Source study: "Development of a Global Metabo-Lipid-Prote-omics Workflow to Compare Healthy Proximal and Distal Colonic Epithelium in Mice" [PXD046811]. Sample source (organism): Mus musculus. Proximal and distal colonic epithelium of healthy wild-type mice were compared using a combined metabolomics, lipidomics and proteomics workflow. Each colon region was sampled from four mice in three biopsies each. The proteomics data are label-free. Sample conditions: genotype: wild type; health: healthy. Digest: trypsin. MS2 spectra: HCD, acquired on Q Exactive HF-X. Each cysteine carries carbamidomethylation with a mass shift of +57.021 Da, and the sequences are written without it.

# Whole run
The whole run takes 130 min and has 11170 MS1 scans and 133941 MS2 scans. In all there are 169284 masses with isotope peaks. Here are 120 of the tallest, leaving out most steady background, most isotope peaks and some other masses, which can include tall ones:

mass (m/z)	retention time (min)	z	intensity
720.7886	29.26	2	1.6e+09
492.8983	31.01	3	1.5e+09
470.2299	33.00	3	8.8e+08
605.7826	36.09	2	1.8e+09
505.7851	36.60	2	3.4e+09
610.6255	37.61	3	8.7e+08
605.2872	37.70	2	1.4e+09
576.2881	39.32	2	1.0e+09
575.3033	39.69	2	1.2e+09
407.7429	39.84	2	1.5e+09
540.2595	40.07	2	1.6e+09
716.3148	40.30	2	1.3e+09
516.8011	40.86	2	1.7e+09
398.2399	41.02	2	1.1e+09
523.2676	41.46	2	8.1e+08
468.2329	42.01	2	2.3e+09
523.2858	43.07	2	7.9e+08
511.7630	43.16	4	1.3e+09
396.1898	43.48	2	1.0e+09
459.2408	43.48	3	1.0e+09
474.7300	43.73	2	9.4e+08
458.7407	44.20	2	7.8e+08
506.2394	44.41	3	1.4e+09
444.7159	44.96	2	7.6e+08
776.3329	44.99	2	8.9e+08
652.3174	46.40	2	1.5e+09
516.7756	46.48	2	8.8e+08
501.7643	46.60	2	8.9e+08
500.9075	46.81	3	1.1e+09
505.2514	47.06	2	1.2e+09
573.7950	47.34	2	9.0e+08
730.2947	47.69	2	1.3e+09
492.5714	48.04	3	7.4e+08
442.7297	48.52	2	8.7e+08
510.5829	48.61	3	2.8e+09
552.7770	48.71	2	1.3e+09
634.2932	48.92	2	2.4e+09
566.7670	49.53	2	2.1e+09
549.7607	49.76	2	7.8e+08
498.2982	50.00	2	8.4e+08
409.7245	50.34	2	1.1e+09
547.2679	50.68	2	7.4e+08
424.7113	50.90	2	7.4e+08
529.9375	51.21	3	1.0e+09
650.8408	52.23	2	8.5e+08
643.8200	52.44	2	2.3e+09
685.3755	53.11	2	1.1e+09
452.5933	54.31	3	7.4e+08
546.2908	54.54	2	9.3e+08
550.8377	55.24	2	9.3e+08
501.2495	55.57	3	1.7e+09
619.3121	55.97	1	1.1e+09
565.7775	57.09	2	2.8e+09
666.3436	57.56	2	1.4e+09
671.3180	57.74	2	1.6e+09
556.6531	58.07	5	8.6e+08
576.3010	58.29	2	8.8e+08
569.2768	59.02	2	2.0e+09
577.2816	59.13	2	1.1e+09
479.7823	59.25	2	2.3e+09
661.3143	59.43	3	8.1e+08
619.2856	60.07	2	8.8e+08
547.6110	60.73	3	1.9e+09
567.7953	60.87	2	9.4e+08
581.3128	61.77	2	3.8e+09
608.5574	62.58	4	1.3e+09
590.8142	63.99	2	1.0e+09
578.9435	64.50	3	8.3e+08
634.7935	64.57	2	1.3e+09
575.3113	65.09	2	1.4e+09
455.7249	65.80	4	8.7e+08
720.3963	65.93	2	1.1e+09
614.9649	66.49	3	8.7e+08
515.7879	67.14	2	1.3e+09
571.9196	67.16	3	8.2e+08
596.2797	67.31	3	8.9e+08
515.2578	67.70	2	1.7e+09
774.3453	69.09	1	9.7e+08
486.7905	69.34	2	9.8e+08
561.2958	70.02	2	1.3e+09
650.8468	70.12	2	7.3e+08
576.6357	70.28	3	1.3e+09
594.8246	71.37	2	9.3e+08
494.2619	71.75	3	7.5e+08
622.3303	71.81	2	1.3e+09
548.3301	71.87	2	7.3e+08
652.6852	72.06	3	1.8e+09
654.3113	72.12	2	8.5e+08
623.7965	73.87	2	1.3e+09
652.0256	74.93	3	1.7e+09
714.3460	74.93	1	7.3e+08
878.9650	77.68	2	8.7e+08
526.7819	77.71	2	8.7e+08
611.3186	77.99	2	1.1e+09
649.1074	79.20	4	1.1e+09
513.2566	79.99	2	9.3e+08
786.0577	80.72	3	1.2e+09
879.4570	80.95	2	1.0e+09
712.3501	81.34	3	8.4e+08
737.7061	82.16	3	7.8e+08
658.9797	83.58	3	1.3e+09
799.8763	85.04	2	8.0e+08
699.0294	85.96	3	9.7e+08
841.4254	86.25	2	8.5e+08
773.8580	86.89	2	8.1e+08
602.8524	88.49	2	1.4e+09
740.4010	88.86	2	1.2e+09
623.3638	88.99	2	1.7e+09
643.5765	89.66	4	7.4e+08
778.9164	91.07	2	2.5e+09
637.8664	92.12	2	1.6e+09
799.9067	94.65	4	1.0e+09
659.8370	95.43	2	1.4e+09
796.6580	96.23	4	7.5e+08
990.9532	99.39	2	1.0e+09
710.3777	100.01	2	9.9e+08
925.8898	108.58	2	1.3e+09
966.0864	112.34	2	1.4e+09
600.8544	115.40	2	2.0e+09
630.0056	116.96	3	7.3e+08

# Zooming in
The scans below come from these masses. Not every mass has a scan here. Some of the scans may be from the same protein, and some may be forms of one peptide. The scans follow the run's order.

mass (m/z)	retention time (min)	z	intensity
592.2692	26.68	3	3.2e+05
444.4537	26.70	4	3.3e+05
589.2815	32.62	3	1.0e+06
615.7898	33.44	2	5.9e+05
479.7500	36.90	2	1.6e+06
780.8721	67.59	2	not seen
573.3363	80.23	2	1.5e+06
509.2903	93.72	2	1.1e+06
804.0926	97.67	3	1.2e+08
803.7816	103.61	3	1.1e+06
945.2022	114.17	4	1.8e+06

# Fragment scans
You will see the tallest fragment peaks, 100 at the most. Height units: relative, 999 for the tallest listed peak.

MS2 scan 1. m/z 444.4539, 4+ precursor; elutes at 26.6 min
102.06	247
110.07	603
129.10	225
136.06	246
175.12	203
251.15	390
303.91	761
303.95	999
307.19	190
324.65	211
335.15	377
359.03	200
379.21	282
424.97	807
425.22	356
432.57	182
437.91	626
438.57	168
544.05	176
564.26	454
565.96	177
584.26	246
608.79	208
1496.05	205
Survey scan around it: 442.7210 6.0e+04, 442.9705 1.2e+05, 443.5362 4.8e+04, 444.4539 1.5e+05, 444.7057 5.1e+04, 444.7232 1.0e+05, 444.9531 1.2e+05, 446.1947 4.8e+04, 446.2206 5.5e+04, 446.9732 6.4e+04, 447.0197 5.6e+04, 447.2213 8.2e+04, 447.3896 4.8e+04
Fragment assignments: 175.12: y1, 335.15: y2, 324.65: y5^2, 251.15: b2, 379.21: b3, 564.26: b10^2, 425.22: int. QPQA, 102.06: imm(E), 110.07: imm(H)
Rank 1: IHQPQAHEGEPSECR
Chance of being right: 90%
Other possibilities: none

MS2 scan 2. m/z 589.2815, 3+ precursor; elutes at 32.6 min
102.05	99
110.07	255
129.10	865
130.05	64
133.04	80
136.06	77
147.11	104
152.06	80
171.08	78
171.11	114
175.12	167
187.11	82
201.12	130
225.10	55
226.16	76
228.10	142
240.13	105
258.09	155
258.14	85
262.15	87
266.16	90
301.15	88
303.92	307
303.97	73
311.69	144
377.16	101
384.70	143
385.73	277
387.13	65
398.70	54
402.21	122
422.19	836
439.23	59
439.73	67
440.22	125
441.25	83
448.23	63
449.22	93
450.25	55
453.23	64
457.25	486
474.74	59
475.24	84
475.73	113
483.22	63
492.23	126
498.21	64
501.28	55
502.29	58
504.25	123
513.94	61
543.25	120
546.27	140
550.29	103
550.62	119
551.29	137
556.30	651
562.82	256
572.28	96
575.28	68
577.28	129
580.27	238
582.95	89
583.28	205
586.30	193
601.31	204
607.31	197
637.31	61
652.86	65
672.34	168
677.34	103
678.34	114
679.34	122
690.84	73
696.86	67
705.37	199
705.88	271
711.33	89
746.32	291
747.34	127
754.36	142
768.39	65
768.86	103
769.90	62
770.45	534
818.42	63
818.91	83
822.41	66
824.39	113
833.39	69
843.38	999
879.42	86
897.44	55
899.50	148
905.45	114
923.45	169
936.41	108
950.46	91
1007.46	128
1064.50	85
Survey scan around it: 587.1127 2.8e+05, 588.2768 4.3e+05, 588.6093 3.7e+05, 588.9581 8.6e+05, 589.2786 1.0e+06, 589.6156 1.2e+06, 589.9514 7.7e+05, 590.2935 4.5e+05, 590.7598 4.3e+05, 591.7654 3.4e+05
Fragment assignments: 175.12: y1, 457.25: y4, 586.30: y5, 746.32: y6, 843.38: y7, 422.19: y7^2, 266.16: b2, 551.29: b5, 822.41: b8, 923.45: b9, 440.22: y4-NH3, 492.23: y9-H2O^2, 905.45: b9-H2O, 453.23: b9-H2O^2, 583.28: p-H2O^3, 387.13: int. PCE, 102.05: imm(E), 110.07: imm(H), 133.04: imm(C(cam))
Rank 1: HKDAVVDGTPCEPGQR
Chance of being right: 98%
Other possibilities: none

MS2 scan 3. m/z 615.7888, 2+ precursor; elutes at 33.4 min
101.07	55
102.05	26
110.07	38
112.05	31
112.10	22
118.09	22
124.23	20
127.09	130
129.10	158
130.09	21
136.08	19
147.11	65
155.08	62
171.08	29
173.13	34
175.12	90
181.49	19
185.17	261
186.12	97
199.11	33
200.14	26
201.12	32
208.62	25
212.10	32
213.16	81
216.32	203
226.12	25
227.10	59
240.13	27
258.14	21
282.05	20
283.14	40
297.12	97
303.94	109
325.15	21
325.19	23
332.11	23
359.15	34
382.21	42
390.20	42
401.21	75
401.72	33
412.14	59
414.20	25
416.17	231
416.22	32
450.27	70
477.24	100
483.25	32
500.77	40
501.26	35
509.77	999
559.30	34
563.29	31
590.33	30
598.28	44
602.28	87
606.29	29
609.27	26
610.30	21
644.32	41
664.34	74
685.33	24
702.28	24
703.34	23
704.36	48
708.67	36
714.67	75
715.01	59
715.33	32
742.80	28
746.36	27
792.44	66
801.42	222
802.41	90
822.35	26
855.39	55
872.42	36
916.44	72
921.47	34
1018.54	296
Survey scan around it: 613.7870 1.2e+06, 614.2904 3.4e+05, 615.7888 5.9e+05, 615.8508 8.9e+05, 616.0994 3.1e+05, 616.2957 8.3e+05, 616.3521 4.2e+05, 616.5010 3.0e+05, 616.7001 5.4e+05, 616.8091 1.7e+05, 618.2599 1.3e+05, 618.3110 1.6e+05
Fragment assignments: 175.12: y1, 390.20: y4, 477.24: y5, 590.33: y6, 704.36: y7, 801.42: y8, 401.21: y8^2, 916.44: y9, 297.12: b3-H2O, 412.14: b4-H2O, 102.05: a1, 101.07: imm(Q)
Rank 1: EGQDPNLSSAGR
Chance of being right: 99%
Other possibilities: none

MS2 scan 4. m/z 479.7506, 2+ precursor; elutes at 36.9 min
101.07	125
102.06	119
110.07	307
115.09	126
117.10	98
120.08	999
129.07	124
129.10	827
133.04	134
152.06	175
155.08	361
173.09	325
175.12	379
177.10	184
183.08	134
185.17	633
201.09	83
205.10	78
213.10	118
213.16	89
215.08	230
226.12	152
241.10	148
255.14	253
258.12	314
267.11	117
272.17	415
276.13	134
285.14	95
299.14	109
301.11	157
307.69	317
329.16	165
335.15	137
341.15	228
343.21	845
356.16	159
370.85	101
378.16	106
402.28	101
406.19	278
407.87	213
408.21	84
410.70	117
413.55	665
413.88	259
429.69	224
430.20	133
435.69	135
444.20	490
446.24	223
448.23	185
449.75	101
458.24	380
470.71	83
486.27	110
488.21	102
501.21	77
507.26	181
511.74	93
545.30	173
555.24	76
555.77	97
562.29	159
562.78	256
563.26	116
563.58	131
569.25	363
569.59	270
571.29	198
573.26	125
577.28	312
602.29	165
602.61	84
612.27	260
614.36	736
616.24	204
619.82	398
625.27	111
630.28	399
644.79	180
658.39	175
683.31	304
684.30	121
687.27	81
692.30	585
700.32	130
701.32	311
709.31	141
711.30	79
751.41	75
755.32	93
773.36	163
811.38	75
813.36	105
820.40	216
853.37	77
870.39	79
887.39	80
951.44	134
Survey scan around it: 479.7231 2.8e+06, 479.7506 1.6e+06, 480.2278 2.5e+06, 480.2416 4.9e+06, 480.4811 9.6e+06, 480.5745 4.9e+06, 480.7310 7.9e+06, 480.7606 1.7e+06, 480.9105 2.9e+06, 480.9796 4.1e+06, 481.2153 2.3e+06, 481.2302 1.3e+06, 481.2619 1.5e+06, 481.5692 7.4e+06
Fragment assignments: 175.12: y1, 272.17: y2, 446.24: y4, 545.30: y5, 658.39: y6, 301.11: b3, 255.14: y2-NH3, 101.07: imm(Q)
Rank 1: DGQLVSSPR
Chance of being right: 90%
Other possibilities: none

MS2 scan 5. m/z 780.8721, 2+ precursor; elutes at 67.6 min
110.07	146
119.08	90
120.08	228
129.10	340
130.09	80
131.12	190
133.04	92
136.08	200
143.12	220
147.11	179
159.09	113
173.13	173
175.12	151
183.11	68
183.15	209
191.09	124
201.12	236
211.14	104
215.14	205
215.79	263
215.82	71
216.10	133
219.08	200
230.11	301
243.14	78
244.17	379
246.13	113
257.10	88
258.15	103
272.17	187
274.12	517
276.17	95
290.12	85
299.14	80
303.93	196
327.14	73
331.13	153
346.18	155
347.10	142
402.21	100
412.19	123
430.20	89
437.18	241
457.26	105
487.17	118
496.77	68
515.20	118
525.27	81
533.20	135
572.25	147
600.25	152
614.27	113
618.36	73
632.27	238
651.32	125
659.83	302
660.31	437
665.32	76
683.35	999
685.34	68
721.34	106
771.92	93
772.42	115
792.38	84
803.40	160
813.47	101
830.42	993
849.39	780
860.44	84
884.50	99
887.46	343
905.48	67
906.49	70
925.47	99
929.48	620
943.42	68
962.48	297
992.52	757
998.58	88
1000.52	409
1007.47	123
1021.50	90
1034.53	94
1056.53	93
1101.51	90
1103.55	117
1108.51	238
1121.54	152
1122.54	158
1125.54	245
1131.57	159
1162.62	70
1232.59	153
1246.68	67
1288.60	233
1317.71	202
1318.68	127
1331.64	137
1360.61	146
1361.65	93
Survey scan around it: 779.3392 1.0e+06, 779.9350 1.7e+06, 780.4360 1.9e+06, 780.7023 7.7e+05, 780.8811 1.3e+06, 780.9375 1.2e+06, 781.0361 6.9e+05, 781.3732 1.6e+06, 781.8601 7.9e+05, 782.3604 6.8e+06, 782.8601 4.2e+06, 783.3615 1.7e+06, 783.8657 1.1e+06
Fragment assignments: 175.12: y1, 272.17: y2, 457.26: y4, 683.35: y6, 830.42: y7, 929.48: y8, 1000.52: y9, 1131.57: y10, 1360.61: y13, 201.12: b2, 258.15: b3, 430.20: b5, 632.27: b7, 183.11: b2-H2O, 412.19: b5-H2O, 614.27: b7-H2O, 173.13: a2, 216.10: int. TGG, 331.13: int. TGGD, 120.08: imm(F)
Rank 1: VTGGDMAVFPEGQPR
Chance of being right: 90%
Other possibilities: none

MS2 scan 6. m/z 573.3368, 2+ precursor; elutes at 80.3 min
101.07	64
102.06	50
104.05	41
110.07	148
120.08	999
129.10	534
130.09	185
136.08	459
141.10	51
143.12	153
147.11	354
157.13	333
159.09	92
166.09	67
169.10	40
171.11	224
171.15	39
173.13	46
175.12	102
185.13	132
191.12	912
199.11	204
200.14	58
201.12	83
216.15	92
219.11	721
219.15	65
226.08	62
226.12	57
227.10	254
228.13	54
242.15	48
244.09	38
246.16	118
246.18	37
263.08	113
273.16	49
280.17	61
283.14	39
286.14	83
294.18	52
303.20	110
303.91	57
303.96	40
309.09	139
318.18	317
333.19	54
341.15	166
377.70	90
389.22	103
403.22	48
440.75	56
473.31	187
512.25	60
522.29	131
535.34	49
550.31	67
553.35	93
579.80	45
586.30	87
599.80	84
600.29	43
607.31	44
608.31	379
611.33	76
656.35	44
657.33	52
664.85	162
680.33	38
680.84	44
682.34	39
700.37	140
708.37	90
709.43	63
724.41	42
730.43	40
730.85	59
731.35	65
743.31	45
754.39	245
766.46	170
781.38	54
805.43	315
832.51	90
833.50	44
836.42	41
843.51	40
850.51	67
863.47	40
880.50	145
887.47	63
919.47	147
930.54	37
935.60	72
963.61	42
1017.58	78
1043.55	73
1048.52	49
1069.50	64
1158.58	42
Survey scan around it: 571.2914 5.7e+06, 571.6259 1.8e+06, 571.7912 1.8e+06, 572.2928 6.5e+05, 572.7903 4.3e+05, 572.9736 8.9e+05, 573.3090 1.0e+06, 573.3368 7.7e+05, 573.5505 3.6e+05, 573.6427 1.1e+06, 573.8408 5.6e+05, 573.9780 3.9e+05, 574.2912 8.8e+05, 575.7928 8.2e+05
Fragment assignments: 147.11: y1, 333.19: y2, 843.51: y8, 930.54: y9, 1017.58: y10, 129.10: y1-H2O, 130.09: y1-NH3, 199.11: b2-NH3, 286.14: b3-NH3, 159.09: imm(W)
Rank 1: KSSGGLLGLWK
Chance of being right: 90%
Other possibilities: none

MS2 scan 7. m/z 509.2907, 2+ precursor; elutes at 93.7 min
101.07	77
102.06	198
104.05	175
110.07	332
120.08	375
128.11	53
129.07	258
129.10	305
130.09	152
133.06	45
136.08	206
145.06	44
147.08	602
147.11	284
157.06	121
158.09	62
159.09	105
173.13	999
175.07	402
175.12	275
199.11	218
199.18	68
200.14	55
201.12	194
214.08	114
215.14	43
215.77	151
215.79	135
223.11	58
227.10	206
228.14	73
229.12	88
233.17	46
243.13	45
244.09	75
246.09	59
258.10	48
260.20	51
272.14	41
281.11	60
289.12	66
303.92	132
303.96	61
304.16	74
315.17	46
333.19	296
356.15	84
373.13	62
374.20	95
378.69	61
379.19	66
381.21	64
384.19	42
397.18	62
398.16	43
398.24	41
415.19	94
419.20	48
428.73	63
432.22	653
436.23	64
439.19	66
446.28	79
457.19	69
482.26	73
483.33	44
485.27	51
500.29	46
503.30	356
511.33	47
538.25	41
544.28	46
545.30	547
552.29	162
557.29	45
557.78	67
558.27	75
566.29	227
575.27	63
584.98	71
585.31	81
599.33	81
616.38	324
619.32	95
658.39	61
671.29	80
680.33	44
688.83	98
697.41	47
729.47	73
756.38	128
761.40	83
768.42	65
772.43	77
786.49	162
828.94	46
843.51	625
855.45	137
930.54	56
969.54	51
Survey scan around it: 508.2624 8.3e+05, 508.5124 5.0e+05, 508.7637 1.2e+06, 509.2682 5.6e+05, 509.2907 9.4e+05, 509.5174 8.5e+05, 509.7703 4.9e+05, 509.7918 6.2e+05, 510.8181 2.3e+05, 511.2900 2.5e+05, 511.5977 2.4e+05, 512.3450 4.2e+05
Against scan 6, the neutral mass is about 128.09 Da lighter. The peaks in common include that scan's y1, y2, y8 and y9.
Fragment assignments: 147.11: y1, 333.19: y2, 446.28: y3, 503.30: y4, 616.38: y5, 729.47: y6, 786.49: y7, 843.51: y8, 930.54: y9, 175.07: b2, 289.12: b4, 129.10: y1-H2O, 130.09: y1-NH3, 157.06: b2-H2O, 214.08: b3-H2O, 384.19: b5-H2O, 147.08: a2, 500.29: p-H2O^2, 228.14: int. GGL, 159.09: imm(W)
Rank 1: SSGGLLGLWK
Chance of being right: 99%
Other possibilities: none
Looks chimeric with: RDFKVDQEIMNIIQER, charge 4, m/z 509.27; its peaks: 175.12: y1, 272.14: b2, 304.16: y2, 419.20: b3, 432.22: y3, 545.30: y4, 658.39: y5, 761.40: b6, 772.43: y6

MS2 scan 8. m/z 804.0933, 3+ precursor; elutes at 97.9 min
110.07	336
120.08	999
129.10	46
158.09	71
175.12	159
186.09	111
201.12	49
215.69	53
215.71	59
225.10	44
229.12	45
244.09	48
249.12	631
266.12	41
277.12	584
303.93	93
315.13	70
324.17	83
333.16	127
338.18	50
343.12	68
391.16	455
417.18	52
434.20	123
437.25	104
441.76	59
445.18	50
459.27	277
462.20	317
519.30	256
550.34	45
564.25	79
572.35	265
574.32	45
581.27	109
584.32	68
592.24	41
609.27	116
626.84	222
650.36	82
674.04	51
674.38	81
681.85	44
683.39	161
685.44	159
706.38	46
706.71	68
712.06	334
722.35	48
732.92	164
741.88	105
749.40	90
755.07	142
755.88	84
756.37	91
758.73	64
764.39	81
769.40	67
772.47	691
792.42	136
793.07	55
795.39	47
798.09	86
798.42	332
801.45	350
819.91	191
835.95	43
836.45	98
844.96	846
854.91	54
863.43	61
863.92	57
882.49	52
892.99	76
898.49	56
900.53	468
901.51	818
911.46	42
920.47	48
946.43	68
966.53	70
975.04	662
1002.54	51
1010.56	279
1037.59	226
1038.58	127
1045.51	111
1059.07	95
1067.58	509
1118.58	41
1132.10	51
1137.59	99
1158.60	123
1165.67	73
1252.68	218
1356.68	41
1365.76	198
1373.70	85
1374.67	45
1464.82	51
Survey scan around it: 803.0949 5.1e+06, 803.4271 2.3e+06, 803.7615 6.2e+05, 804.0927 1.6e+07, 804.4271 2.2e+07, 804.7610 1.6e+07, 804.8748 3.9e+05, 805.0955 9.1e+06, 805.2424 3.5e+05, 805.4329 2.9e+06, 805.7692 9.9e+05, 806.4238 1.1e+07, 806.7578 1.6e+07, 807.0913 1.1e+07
Fragment assignments: 175.12: y1, 459.27: y4, 572.35: y5, 685.44: y6, 772.47: y7, 900.53: y8, 1037.59: y9, 519.30: y9^2, 1252.68: y11, 626.84: y11^2, 1365.76: y12, 683.39: y12^2, 1464.82: y13, 732.92: y13^2, 801.45: y14^2, 844.96: y15^2, 901.51: y16^2, 975.04: y17^2, 1010.56: y18^2, 674.04: y18^3, 1067.58: y19^2, 712.06: y19^3, 1132.10: y20^2, 755.07: y20^3, 277.12: b2, 391.16: b3, 462.20: b4, 609.27: b5, 722.35: b6, 1045.51: b9, 1158.60: b10, 755.88: b13^2, 819.91: b14^2, 863.43: b15^2, 1118.58: b20^2, 158.09: y1-NH3, 441.76: y8-H2O^2, 574.32: y10-H2O^2, 674.38: y12-H2O^2, 835.95: y15-H2O^2, 836.45: y15-NH3^2, 892.99: y16-NH3^2, 966.53: y17-NH3^2, 1059.07: y19-NH3^2, 445.18: b4-NH3, 592.24: b5-NH3, 854.91: b15-NH3^2, 911.46: b16-NH3^2, 249.12: a2, 434.20: a4, 581.27: a5, 798.09: p-H2O^3, 798.42: p-NH3^3, 186.09: int. NA, 201.12: int. LS, 225.10: int. SH, 244.09: int. EN, 266.12: int. QH, 315.13: int. ENA, 324.17: int. SHV, 333.16: int. NAF, 338.18: int. LSH, 437.25: int. LSHV, 110.07: imm(H), 120.08: imm(F), 756.37: b13^2 M+1
Rank 1: FENAFLSHVISQHQSLLGNIR
Chance of being right: 99%
Other possibilities: none

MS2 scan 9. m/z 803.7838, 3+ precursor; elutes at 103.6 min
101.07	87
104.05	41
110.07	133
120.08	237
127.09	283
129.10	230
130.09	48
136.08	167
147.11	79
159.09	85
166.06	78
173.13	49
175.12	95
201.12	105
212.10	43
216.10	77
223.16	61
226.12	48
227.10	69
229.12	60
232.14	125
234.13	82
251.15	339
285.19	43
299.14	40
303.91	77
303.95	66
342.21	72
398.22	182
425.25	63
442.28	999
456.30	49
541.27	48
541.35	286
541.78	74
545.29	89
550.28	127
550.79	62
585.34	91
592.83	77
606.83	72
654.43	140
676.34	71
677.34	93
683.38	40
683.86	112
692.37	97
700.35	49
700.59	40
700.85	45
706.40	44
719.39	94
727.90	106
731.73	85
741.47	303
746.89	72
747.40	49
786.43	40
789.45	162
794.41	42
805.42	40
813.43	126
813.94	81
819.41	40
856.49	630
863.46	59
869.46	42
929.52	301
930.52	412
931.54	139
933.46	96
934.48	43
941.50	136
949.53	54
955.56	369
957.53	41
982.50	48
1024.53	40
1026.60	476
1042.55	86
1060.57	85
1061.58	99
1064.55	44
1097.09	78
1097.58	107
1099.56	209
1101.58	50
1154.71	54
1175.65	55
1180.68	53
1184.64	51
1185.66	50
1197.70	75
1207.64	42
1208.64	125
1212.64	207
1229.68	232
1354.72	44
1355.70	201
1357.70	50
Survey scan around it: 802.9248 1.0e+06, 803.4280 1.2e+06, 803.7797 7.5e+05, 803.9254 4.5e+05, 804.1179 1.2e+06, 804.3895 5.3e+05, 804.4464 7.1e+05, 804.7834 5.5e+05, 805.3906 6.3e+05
Fragment assignments: 175.12: y1, 232.14: y2, 442.28: y4, 541.35: y5, 654.43: y6, 741.47: y7, 856.49: y8, 955.56: y9, 1026.60: y10, 1197.70: y11, 201.12: b2, 456.30: b4, 585.34: b5, 813.43: b7, 941.50: b8, 1042.55: b9, 1099.56: b10, 550.28: b10^2, 1212.64: b11, 606.83: b11^2, 692.37: b12^2, 727.90: b13^2, 425.25: y4-NH3, 1180.68: y11-NH3, 398.22: b7-H2O^2, 1024.53: b9-H2O, 541.27: b10-H2O^2, 683.86: b12-NH3^2, 719.39: b13-NH3^2, 869.46: b16-H2O^2, 173.13: a2, 1184.64: a11, 227.10: int. EP, 285.19: int. IK(+43.01), 342.21: int. GIK(+43.01), 101.07: imm(Q), 104.05: imm(M)
Rank 1: ISVREPMQTGIK(+43.01)AVDSLVPIGR
Chance of being right: 90%
Other possibilities: none

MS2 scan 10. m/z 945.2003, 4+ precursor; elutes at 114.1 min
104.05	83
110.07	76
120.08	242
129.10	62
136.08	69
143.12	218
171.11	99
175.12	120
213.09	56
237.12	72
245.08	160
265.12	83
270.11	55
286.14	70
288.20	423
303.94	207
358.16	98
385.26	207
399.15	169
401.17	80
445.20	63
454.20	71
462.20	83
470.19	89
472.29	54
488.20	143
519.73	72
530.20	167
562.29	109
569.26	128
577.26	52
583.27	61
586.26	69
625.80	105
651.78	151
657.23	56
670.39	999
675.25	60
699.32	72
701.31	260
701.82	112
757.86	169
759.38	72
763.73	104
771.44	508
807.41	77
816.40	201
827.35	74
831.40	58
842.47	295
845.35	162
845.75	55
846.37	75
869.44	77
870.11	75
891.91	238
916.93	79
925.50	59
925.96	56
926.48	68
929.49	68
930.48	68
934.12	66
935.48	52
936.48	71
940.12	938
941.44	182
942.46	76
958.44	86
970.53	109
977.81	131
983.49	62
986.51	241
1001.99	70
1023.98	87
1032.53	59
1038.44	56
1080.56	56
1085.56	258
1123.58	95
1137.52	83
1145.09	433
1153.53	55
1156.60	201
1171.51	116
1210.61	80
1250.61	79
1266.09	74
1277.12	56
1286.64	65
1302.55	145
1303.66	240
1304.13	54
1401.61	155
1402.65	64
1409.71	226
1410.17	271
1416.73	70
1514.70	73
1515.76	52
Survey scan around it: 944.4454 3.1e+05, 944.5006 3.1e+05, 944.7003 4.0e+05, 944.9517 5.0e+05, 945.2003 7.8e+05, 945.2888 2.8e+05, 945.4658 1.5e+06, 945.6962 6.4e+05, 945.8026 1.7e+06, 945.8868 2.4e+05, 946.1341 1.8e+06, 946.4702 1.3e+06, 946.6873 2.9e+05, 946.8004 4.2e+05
Fragment assignments: no assignments
Rank 1: unknown

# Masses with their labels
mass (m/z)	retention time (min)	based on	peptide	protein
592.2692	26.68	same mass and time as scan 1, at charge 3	IHQPQAHEGEPSECR	Papln
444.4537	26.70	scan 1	IHQPQAHEGEPSECR	Papln
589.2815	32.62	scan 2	HKDAVVDGTPCEPGQR	Papln
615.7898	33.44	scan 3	EGQDPNLSSAGR	Papln
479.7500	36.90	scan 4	DGQLVSSPR	Papln
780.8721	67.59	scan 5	VTGGDMAVFPEGQPR	Papln
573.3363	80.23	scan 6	KSSGGLLGLWK	Plekho2
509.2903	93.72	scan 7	SSGGLLGLWK	Plekho2
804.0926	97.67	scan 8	FENAFLSHVISQHQSLLGNIR	Atp5f1a
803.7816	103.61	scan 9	ISVREPMQTGIK(+43.01)AVDSLVPIGR	Atp5f1a
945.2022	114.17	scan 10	no label	-

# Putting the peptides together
- Scans 1, 2, 3, 4 and 5: 5 peptides of Papilin (Papln, Q9EPX2). These scans cover residues 132-147, 591-602, 702-716, 989-1003 and 1080-1088 of its 1280 residues.
- Scans 6 and 7: 2 peptides of Pleckstrin homology domain-containing family O member 2 (Plekho2, Q8K124). These scans cover residues 27-37 of its 495 residues.
- Scans 8 and 9: 2 peptides of ATP synthase F(1) complex subunit alpha, mitochondrial (Atp5f1a, Q03265). These scans cover residues 183-204 and 507-527 of its 553 residues.